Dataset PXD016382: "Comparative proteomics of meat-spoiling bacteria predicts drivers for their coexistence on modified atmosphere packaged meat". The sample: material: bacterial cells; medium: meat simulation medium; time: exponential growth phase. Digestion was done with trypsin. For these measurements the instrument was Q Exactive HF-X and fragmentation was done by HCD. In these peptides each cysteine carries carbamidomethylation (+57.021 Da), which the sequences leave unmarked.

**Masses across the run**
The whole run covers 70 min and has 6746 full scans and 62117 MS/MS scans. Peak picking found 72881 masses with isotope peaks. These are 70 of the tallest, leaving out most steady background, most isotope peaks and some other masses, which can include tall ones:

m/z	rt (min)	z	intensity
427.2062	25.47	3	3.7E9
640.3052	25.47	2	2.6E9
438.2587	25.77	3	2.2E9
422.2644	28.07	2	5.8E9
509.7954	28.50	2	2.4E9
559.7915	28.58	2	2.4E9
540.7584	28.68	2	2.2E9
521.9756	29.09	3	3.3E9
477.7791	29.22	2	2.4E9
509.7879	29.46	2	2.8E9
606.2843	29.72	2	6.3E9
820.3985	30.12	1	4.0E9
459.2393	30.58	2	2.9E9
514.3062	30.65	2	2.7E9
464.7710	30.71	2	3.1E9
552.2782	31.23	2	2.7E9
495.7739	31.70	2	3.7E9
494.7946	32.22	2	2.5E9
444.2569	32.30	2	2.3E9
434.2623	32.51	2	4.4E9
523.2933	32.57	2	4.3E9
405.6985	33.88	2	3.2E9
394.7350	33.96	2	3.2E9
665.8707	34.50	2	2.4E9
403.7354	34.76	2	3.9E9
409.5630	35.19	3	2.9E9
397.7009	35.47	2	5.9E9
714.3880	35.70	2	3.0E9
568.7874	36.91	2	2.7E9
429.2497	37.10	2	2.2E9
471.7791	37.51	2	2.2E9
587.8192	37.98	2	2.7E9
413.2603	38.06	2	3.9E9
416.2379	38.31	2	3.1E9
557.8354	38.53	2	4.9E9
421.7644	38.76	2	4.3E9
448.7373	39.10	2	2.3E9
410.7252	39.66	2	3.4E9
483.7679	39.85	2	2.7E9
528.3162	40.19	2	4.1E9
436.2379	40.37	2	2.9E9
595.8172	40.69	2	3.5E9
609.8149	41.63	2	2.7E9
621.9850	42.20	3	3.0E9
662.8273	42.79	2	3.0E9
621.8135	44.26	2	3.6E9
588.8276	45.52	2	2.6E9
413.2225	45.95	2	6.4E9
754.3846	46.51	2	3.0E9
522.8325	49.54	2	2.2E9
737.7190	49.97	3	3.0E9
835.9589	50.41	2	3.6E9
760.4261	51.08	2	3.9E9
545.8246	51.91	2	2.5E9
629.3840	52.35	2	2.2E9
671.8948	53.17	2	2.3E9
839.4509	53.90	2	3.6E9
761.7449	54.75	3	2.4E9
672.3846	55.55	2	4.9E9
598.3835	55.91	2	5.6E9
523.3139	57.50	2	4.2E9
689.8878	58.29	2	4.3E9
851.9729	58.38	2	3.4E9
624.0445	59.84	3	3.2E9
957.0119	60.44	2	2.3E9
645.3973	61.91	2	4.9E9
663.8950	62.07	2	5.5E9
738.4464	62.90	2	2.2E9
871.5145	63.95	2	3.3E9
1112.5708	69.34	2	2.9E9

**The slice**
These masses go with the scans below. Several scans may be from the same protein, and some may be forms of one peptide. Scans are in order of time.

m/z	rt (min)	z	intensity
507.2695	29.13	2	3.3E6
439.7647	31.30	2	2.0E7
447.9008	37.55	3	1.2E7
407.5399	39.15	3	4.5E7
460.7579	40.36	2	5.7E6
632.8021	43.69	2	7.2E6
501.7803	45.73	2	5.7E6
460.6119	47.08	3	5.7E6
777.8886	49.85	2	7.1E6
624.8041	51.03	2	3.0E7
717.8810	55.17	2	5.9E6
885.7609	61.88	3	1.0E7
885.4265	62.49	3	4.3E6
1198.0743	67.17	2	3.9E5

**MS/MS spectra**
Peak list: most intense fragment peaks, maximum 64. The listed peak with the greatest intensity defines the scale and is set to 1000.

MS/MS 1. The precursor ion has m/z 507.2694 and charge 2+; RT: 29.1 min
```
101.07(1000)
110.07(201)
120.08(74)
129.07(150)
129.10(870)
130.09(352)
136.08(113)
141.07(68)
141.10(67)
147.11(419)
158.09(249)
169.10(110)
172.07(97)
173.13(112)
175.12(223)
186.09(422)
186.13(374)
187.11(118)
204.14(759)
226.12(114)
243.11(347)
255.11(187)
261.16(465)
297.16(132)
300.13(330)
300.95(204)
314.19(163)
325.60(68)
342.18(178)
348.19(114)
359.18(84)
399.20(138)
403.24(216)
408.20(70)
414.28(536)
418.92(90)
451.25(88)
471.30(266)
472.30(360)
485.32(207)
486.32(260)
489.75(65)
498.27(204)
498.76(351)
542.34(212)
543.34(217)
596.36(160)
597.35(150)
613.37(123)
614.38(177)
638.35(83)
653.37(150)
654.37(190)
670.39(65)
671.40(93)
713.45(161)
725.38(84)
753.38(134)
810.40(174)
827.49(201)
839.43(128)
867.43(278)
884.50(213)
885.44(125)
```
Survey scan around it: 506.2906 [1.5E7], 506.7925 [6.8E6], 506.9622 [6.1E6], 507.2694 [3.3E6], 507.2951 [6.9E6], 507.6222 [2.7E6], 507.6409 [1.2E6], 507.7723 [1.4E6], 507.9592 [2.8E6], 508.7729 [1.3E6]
Ion assignments: 147.11 y1 +K; 204.14 y2 +G; 261.16 y3 +G; 348.19 y4 +S; 451.25 b3 +RFF; 753.38 b6 +NTS; 810.40 b7 +G; 867.43 b8 +G; 129.10 y1-H2O; 130.09 y1-NH3; 186.13 y2-H2O; 187.11 y2-NH3; 839.43 a8; 498.27 parent-H2O^2; 498.76 parent-NH3^2; 120.08 immonium F
Candidates:
- RFFNTSGGK	0.99
From: Arsenate reductase family protein (MX635_10100, A0AAW8REY2)

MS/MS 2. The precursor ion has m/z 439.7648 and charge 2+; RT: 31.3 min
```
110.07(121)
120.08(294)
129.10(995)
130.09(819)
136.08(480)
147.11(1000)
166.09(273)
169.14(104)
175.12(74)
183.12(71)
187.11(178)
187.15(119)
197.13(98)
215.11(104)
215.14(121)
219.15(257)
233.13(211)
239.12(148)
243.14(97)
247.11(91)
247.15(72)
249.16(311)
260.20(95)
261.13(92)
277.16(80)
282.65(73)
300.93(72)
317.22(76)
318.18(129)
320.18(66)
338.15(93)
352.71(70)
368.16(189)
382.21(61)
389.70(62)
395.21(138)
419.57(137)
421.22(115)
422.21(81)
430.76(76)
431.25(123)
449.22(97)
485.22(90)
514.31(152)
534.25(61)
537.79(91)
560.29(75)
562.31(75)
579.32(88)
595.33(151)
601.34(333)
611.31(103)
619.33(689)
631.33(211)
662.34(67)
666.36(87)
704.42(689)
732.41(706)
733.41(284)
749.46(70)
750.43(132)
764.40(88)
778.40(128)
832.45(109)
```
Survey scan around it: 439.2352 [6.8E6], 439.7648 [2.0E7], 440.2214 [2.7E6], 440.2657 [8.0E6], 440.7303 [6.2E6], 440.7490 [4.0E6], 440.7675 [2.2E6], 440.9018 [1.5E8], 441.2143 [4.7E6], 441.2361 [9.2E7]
Ion assignments: 147.11 y1 +K; 260.20 y2 +L; 317.22 y3 +G; 320.18 b2 +YR; 449.22 b3 +E; 562.31 b4 +L; 619.33 b5 +G; 732.41 b6 +L; 129.10 y1-H2O; 130.09 y1-NH3; 704.42 a6; 430.76 parent-H2O^2; 431.25 parent-NH3^2; 136.08 immonium Y
Candidates:
- YRELGLK	0.99
From: Arsenate reductase family protein (MX635_10100, A0AAW8REY2)
Probable second peptide in the scan: IYSPVNGK, charge 2, m/z 439.25; its peaks: 277.16 b2; 318.18 y3; 514.31 y5; 601.34 y6; 764.40 y7

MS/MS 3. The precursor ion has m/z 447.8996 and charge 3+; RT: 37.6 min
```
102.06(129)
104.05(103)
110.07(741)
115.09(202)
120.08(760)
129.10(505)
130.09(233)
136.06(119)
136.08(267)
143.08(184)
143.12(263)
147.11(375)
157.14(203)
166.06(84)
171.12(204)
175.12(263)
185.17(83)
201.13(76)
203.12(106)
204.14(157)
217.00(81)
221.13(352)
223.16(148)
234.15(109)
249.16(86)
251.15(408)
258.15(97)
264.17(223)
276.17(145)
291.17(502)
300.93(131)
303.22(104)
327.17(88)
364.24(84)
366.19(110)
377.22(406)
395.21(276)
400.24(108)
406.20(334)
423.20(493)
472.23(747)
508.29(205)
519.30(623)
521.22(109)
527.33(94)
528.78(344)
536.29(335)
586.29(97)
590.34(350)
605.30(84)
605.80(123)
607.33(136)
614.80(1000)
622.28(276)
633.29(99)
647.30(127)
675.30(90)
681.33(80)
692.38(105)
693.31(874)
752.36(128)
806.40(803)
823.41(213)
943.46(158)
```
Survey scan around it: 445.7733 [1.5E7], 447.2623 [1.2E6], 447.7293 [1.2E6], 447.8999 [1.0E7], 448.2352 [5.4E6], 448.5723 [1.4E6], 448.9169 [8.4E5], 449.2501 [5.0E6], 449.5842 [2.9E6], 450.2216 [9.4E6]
Ion assignments: 147.11 y1 +K; 234.15 y2 +S; 291.17 y3 +G; 406.20 y4 +D; 521.22 y5 +D; 622.28 y6 +T; 693.31 y7 +A; 806.40 y8 +L; 943.46 y9 +H; 472.23 y9^2; 528.78 y10^2 +I; 586.29 y11^2 +D; 614.80 y12^2 +G; 171.12 b2 +LG; 536.29 b5 +DIH; 129.10 y1-H2O; 130.09 y1-NH3; 675.30 y7-H2O; 605.80 y12-H2O^2; 143.12 a2; 258.15 a3; 508.29 a5; 223.16 internal IH-CO; 251.15 internal IH; 364.24 internal IHL; 423.20 internal GDIH; 110.07 immonium H
Candidates:
- LGDIHLATDDGSK	0.99
From: Dihydroorotate dehydrogenase B (NAD(+)), electron transfer subunit (pyrK, A0A7Z8G3T3)
Probable second peptide in the scan: FKEEFAAAATTR, charge 3, m/z 447.90; its peaks: 175.12 y1; 276.17 b2; 377.22 y3; 519.30 y5; 590.34 y6; 681.33 b5; 823.41 b7

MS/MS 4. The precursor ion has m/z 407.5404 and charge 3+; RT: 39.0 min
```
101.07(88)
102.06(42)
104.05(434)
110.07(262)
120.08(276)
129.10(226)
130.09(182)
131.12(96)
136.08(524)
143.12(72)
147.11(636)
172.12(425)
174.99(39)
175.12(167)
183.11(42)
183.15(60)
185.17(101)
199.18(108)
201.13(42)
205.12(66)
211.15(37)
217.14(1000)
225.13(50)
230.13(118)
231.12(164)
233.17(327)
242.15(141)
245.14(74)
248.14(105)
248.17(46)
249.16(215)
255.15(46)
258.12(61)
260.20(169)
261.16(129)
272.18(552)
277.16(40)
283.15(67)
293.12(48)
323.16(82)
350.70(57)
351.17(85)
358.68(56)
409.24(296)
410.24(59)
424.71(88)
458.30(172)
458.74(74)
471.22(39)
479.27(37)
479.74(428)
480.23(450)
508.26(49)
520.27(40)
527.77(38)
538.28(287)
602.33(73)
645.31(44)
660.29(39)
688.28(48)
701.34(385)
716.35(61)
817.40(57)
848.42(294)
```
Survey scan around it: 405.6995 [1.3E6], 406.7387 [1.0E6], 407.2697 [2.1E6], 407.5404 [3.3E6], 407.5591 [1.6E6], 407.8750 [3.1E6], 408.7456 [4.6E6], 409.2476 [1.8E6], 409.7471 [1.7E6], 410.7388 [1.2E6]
Ion assignments: 175.12 y1 +R; 272.18 y2 +P; 205.12 y3^2 +H; 538.28 y4 +E; 701.34 y5 +Y; 848.42 y6 +F; 424.71 y6^2; 245.14 b2 +MI; 255.15 y2-NH3; 520.27 y4-H2O; 479.74 y7-H2O^2; 480.23 y7-NH3^2; 217.14 a2; 242.15 internal IQ; 293.12 internal YE; 101.07 immonium Q; 102.06 immonium E; 104.05 immonium M; 110.07 immonium H; 120.08 immonium F; 136.08 immonium Y
Candidates:
- MIQFYEHPR	0.99
From: Arsenate reductase family protein (MX635_10100, A0AAW8REY2)

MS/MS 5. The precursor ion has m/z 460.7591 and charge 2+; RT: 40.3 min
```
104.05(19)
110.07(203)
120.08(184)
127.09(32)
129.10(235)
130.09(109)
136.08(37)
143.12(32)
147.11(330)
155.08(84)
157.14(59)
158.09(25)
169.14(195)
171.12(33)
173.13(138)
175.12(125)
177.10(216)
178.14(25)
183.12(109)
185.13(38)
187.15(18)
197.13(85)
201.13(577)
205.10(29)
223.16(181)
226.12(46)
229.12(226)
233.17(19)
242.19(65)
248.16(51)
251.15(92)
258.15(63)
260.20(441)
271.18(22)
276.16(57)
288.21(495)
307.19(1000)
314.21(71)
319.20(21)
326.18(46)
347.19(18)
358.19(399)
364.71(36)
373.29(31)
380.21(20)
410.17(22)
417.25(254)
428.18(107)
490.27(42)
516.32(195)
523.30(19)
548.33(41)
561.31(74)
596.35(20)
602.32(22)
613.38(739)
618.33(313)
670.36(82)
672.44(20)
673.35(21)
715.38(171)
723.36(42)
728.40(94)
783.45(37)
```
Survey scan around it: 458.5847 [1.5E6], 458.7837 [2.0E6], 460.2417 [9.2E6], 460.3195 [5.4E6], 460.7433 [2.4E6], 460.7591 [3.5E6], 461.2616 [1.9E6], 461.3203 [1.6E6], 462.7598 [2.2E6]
Ion assignments: 147.11 y1 +K; 248.16 y2 +T; 319.20 y3 +A; 523.30 y5 +GF; 670.36 y6 +F; 783.45 y7 +I; 251.15 b2 +HI; 602.32 b5 +FGF; 129.10 y1-H2O; 130.09 y1-NH3; 380.21 b3-H2O; 223.16 a2; 110.07 immonium H; 120.08 immonium F
Candidates:
- HIFGFATK	0.99
From: Dihydroorotate dehydrogenase B (NAD(+)), electron transfer subunit (pyrK, A0A7Z8G3T3)

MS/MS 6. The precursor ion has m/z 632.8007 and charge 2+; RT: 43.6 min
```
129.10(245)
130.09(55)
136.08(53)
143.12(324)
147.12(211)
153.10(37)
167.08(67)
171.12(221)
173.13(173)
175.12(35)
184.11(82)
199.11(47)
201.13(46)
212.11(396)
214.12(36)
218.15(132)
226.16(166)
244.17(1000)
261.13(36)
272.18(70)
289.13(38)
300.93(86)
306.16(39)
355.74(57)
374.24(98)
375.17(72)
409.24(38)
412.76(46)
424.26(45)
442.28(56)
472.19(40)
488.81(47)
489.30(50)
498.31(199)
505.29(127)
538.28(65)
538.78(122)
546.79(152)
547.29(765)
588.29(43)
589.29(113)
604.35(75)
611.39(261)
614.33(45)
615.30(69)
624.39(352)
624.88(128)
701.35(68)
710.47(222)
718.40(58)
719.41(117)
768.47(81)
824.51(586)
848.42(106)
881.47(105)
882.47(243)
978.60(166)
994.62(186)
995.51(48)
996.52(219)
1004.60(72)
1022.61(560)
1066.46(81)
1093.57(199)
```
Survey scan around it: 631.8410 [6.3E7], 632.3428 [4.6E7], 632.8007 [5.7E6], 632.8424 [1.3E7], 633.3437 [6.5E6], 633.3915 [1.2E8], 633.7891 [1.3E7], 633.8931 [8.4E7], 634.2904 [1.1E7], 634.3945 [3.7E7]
Ion assignments: 175.12 y1 +R; 272.18 y2 +P; 409.24 y3 +H; 538.28 y4 +E; 701.35 y5 +Y; 848.42 y6 +F; 289.13 b2 +(fo)-M(ox)I; 261.13 a2; 136.08 immonium Y
Candidates:
- (fo)-M(ox)IQFYEHPR	0.25
From: Arsenate reductase family protein (MX635_10100, A0AAW8REY2), if the peptide is right

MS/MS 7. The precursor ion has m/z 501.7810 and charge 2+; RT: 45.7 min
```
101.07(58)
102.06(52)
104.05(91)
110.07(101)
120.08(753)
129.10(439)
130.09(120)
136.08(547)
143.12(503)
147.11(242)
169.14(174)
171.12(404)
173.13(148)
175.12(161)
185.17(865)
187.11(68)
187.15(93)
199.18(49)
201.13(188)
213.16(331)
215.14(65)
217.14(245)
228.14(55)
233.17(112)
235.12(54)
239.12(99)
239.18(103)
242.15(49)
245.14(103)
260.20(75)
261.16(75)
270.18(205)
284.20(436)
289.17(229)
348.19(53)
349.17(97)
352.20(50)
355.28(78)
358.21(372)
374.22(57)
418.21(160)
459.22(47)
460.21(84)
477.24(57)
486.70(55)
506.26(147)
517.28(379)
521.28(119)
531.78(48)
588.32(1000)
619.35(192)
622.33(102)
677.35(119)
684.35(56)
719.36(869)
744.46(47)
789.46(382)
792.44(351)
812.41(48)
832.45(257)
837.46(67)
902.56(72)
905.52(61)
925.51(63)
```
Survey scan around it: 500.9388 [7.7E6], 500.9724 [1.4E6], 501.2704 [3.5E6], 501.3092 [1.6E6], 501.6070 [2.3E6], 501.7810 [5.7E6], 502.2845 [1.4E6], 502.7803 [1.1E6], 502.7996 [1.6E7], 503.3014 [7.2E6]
Ion assignments: 175.12 y1 +R; 289.17 y2 +N; 418.21 y3 +E; 517.28 y4 +V; 588.32 y5 +A; 719.36 y6 +M; 832.45 y7 +L; 171.12 b2 +GL; 284.20 b3 +L; 143.12 a2; 102.06 immonium E; 104.05 immonium M
Candidates:
- GLLMAVENR	0.99
From: Dihydroorotate dehydrogenase B (NAD(+)), electron transfer subunit (pyrK, A0A7Z8G3T3)

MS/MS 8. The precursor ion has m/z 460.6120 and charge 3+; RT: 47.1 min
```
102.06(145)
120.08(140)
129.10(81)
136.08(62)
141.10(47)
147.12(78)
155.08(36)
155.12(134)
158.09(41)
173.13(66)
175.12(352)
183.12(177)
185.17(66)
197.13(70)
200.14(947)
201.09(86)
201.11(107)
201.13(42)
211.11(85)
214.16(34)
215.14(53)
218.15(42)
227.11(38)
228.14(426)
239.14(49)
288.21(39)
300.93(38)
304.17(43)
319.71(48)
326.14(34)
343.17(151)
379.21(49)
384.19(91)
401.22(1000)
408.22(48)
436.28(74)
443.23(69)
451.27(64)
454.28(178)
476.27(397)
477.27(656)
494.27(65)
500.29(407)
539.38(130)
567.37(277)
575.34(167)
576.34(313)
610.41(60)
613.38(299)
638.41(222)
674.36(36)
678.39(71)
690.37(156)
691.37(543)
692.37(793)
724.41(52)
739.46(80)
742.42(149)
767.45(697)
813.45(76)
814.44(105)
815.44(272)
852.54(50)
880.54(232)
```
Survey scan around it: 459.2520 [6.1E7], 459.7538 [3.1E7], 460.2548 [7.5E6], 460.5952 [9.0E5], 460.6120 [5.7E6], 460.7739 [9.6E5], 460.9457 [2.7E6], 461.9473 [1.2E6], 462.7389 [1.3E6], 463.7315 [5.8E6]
Ion assignments: 175.12 y1 +R; 304.17 y2 +E; 401.22 y3 +P; 201.11 y3^2; 500.29 y4 +V; 613.38 y5 +I; 742.42 y6 +E; 813.45 y7 +A; 454.28 b4; 567.37 b5 +I; 638.41 b6 +A; 319.71 b6^2; 767.45 b7 +E; 880.54 b8 +I; 158.09 y1-NH3; 724.41 y6-H2O; 539.38 a5; 610.41 a6; 739.46 a7; 852.54 a8; 102.06 immonium E
Candidates:
- RPISIAEIVPER	0.99
From: Dihydroorotate dehydrogenase B (NAD(+)), electron transfer subunit (pyrK, A0A7Z8G3T3)
Probable second peptide in the scan: NLDVPGFR, charge 2, m/z 459.25; its peaks: 228.14 b2; 343.17 b3; 379.21 y3; 476.27 y4; 575.34 y5; 690.37 y6

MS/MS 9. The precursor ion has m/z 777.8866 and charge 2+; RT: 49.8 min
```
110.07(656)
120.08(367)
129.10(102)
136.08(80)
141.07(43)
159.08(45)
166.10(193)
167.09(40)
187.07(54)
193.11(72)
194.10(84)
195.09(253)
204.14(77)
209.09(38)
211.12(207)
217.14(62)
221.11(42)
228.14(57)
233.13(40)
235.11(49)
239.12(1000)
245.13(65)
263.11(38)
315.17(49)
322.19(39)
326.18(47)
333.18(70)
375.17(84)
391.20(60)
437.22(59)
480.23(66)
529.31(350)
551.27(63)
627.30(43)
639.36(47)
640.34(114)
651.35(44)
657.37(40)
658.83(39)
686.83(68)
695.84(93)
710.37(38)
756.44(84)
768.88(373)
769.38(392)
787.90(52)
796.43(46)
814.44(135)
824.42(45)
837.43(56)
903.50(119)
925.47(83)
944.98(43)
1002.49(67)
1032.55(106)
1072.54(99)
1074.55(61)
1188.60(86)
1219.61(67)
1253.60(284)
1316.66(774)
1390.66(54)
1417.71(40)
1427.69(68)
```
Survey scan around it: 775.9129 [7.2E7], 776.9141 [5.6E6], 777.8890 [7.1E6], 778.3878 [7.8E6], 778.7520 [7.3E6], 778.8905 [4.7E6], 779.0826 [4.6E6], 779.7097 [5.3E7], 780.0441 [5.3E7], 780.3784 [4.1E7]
Ion assignments: 768.88 parent-H2O^2; 120.08 immonium F; 136.08 immonium Y; 769.38 parent-H2O^2 isotope
Candidates:
- YENQNAFLSLEAR	0.60
From: Dihydroorotate dehydrogenase B (NAD(+)), electron transfer subunit (pyrK, A0A7Z8G3T3), if the peptide is right

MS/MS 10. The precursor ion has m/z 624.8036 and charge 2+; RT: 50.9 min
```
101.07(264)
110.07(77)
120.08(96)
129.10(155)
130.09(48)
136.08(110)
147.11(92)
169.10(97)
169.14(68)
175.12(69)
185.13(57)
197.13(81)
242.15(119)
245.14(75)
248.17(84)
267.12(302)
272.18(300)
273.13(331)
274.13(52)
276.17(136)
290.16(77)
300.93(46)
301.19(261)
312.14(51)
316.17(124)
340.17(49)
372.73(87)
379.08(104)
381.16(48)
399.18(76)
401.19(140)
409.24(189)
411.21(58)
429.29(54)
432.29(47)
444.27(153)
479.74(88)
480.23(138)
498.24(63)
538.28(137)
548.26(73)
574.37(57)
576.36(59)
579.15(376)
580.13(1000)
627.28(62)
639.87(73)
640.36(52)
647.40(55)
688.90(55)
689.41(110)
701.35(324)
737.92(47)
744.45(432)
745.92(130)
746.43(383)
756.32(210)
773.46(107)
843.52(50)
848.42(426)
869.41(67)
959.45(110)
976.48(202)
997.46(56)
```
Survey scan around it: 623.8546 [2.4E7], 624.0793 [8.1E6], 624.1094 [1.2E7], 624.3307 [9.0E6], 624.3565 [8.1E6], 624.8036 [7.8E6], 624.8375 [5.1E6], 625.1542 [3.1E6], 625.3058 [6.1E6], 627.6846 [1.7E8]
Against scan 4, the neutral mass is about 27.99 Da heavier. The peaks in common include that scan's y1, y2, y4, y5 and y6. Shifted by that mass: scan 4's b2 to 273.13.
Ion assignments: 175.12 y1 +R; 272.18 y2 +P; 409.24 y3 +H; 538.28 y4 +E; 701.35 y5 +Y; 848.42 y6 +F; 976.48 y7 +Q; 273.13 b2 +(fo)-MI; 401.19 b3 +Q; 548.26 b4 +F; 959.45 y7-NH3; 479.74 y7-H2O^2; 480.23 y7-NH3^2; 245.14 a2; 101.07 immonium Q; 110.07 immonium H; 120.08 immonium F; 136.08 immonium Y
Candidates:
- (fo)-MIQFYEHPR	0.80
From: Arsenate reductase family protein (MX635_10100, A0AAW8REY2), if the peptide is right

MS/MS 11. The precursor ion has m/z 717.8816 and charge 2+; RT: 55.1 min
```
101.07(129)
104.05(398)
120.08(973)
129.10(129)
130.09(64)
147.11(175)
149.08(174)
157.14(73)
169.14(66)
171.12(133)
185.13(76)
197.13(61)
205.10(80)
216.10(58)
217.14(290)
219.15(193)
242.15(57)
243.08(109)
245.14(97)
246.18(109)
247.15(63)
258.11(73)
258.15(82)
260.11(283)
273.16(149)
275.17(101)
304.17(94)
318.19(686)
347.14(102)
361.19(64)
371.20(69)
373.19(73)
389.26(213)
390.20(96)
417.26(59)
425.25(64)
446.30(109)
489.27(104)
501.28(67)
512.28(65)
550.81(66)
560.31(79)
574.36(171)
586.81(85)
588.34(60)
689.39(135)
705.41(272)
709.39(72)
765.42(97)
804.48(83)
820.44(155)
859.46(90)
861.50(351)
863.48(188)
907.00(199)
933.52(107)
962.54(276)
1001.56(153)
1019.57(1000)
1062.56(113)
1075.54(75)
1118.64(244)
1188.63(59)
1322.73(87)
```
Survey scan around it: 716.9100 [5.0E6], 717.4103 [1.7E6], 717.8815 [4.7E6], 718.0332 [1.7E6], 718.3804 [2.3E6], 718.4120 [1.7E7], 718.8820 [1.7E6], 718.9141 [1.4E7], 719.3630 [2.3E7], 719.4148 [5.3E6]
Ion assignments: 147.11 y1 +K; 275.17 y2 +Q; 390.20 y3 +D; 489.27 y4 +V; 588.34 y5 +V; 689.39 y6 +T; 820.44 y7 +M; 933.52 y8 +L; 1062.56 y9 +E; 245.14 b2 +ML; 373.19 b3 +Q; 129.10 y1-H2O; 130.09 y1-NH3; 258.15 y2-NH3; 586.81 y10-H2O^2; 217.14 a2; 371.20 internal LQE; 101.07 immonium Q; 104.05 immonium M
Candidates:
- MLQELMTVVDQK	0.99
From: Dihydroorotate dehydrogenase B (NAD(+)), electron transfer subunit (pyrK, A0A7Z8G3T3)
Probable second peptide in the scan: IGFVGTGVMGASIVK, charge 2, m/z 718.41; its peaks: 171.12 b2; 246.18 y2; 318.19 b3; 446.30 y4; 574.36 y6; 705.41 y7; 804.48 y8; 861.50 y9; 962.54 y10; 1019.57 y11; 1118.64 y12; 1322.73 y14

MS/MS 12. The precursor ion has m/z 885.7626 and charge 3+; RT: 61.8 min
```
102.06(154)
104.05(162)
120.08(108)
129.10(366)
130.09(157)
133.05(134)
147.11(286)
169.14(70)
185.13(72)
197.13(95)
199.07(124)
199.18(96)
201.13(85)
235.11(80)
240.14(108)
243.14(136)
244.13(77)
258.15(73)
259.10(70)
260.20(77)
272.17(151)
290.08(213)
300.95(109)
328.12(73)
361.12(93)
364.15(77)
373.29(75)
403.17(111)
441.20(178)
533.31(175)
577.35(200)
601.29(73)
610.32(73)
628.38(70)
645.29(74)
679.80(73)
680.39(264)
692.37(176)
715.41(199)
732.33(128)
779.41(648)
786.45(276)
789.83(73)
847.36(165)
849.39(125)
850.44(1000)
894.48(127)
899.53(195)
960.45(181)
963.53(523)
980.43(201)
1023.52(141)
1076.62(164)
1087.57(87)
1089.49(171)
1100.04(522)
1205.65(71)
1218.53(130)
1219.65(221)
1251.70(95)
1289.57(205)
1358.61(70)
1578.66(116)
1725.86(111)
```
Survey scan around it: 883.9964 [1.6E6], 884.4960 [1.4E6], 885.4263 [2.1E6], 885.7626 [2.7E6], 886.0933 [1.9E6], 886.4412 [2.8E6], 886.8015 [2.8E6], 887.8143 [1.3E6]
Ion assignments: 147.11 y1 +K; 260.20 y2 +I; 373.29 y3 +L; 577.35 y5 +GM(ox); 692.37 y6 +D; 779.41 y7 +S; 850.44 y8 +A; 963.53 y9 +L; 1076.62 y10 +L; 1205.65 y11 +E; 244.13 b2 +DK; 601.29 b5 +LDE; 732.33 b6 +M; 847.36 b7 +D; 960.45 b8 +L; 1089.49 b9 +E; 1218.53 b10 +E; 1289.57 b11 +A; 645.29 b11^2; 1578.66 b13 +CE; 789.83 b13^2; 129.10 y1-H2O; 130.09 y1-NH3; 715.41 y7-CH4SO; 786.45 y8-CH4SO; 899.53 y9-CH4SO; 185.13 internal LA; 243.14 internal LE; 259.10 internal EE; 290.08 internal CE; 361.12 internal EAC; 403.17 internal CEL; 102.06 immonium E; 104.05 immonium M; 133.05 immonium C(cam)
Candidates:
- DKLDEMDLEEACELLASDGM(ox)LIK via the M+1 peak	0.99
From: Arsenate reductase family protein (MX635_10100, A0AAW8REY2)

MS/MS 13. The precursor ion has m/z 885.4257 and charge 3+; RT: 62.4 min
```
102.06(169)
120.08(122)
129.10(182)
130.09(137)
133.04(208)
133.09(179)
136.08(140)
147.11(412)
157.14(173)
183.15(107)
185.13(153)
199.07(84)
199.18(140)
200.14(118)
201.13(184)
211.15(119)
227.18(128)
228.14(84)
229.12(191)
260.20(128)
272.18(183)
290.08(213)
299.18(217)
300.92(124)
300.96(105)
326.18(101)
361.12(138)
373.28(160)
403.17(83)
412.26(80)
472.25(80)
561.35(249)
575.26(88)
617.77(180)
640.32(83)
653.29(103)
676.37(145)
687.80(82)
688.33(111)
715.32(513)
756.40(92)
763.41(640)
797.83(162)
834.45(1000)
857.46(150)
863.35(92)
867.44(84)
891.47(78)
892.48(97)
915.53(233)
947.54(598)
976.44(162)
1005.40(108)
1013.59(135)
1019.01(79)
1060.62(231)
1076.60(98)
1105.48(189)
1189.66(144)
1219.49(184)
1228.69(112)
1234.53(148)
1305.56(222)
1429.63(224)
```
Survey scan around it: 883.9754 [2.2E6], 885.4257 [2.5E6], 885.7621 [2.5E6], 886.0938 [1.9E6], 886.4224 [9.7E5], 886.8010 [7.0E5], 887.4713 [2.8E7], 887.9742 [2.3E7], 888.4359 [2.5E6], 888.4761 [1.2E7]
Ion assignments: 147.11 y1 +K; 260.20 y2 +I; 373.28 y3 +L; 561.35 y5 +GM; 676.37 y6 +D; 763.41 y7 +S; 834.45 y8 +A; 947.54 y9 +L; 1060.62 y10 +L; 1189.66 y11 +E; 472.25 b4; 863.35 b7 +EM(ox)D; 976.44 b8 +L; 1105.48 b9 +E; 1234.53 b10 +E; 617.77 b10^2; 1305.56 b11 +A; 653.29 b11^2; 797.83 b13^2 +CE; 129.10 y1-H2O; 130.09 y1-NH3; 157.14 internal LA-CO; 185.13 internal LA; 199.18 internal LL-CO; 201.13 internal LD-CO; 227.18 internal LL; 229.12 internal LD; 290.08 internal CE; 361.12 internal EAC; 403.17 internal CEL; 102.06 immonium E; 133.04 immonium C(cam)
Candidates:
- DKLDEM(ox)DLEEACELLASDGMLIK	0.98
From: Arsenate reductase family protein (MX635_10100, A0AAW8REY2)

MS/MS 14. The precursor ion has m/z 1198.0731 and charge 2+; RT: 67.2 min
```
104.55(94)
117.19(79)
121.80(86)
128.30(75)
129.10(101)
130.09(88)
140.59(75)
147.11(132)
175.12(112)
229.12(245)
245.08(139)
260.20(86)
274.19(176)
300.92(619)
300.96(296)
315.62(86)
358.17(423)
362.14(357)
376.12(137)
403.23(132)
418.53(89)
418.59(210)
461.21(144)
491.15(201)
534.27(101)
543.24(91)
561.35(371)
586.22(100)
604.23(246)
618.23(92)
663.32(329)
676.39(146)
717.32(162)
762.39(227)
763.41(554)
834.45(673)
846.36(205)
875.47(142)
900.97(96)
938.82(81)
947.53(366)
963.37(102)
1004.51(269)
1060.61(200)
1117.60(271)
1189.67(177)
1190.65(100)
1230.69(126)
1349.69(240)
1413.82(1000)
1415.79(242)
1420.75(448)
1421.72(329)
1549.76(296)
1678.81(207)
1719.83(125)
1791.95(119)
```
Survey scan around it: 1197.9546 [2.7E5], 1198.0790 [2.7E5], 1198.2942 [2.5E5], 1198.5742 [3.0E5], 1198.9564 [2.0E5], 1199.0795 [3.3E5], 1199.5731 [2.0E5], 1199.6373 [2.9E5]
Against scan 13, this peptide measures about 259.12 Da lighter. Shared peaks include that scan's y2, y5, y6, y7, y8, y9, y10 and y11. Moved by the same mass: that scan's b7 to 604.23 (b5 here), b8 to 717.32 (b6 here), b9 to 846.36 (b7 here).
Ion assignments: 147.11 y1 +K; 260.20 y2 +I; 561.35 y5 +GML; 676.39 y6 +D; 763.41 y7 +S; 834.45 y8 +A; 947.53 y9 +L; 1060.61 y10 +L; 1189.67 y11 +E; 1349.69 y12 +C; 1420.75 y13 +A; 1549.76 y14 +E; 1678.81 y15 +E; 229.12 b2 +LD; 358.17 b3 +E; 604.23 b5 +MD; 717.32 b6 +L; 846.36 b7 +E; 129.10 y1-H2O; 130.09 y1-NH3; 586.22 b5-H2O; 376.12 internal DEM
Candidates:
- LDEMDLEEACELLASDGMLIK	0.99
From: Arsenate reductase family protein (MX635_10100, A0AAW8REY2)

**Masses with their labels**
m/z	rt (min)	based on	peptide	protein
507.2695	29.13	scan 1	RFFNTSGGK	Arsenate reductase family protein (A0AAW8REY2)
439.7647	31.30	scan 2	YRELGLK	Arsenate reductase family protein (A0AAW8REY2)
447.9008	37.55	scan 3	LGDIHLATDDGSK	pyrK
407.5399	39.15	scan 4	MIQFYEHPR	Arsenate reductase family protein (A0AAW8REY2)
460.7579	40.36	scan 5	HIFGFATK	pyrK
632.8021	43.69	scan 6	(fo)-M(ox)IQFYEHPR (only a guess)	Arsenate reductase family protein (A0AAW8REY2), if the peptide is right
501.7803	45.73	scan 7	GLLMAVENR	pyrK
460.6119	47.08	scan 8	RPISIAEIVPER	pyrK
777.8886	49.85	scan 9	YENQNAFLSLEAR (uncertain)	pyrK, if the peptide is right
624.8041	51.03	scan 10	(fo)-MIQFYEHPR (uncertain)	Arsenate reductase family protein (A0AAW8REY2), if the peptide is right
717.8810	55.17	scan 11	MLQELMTVVDQK	pyrK
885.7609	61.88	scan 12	DKLDEMDLEEACELLASDGM(ox)LIK via the M+1 peak	Arsenate reductase family protein (A0AAW8REY2)
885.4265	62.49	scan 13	DKLDEM(ox)DLEEACELLASDGMLIK	Arsenate reductase family protein (A0AAW8REY2)
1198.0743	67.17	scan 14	LDEMDLEEACELLASDGMLIK	Arsenate reductase family protein (A0AAW8REY2)

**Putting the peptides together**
- Scans 1, 2, 4, 12, 13 and 14: 5 peptides of Arsenate reductase family protein (MX635_10100, A0AAW8REY2). These scans cover residues 1-9 and 55-93 of its 117 residues. Scans 6 and 10 may belong here too.
- Scans 3, 5, 7, 8 and 11: 5 peptides of Dihydroorotate dehydrogenase B (NAD(+)), electron transfer subunit (pyrK, A0A7Z8G3T3). These scans cover residues 1-12, 51-62, 137-144, 156-168 and 195-203 of its 257 residues. Scan 9 may belong here too.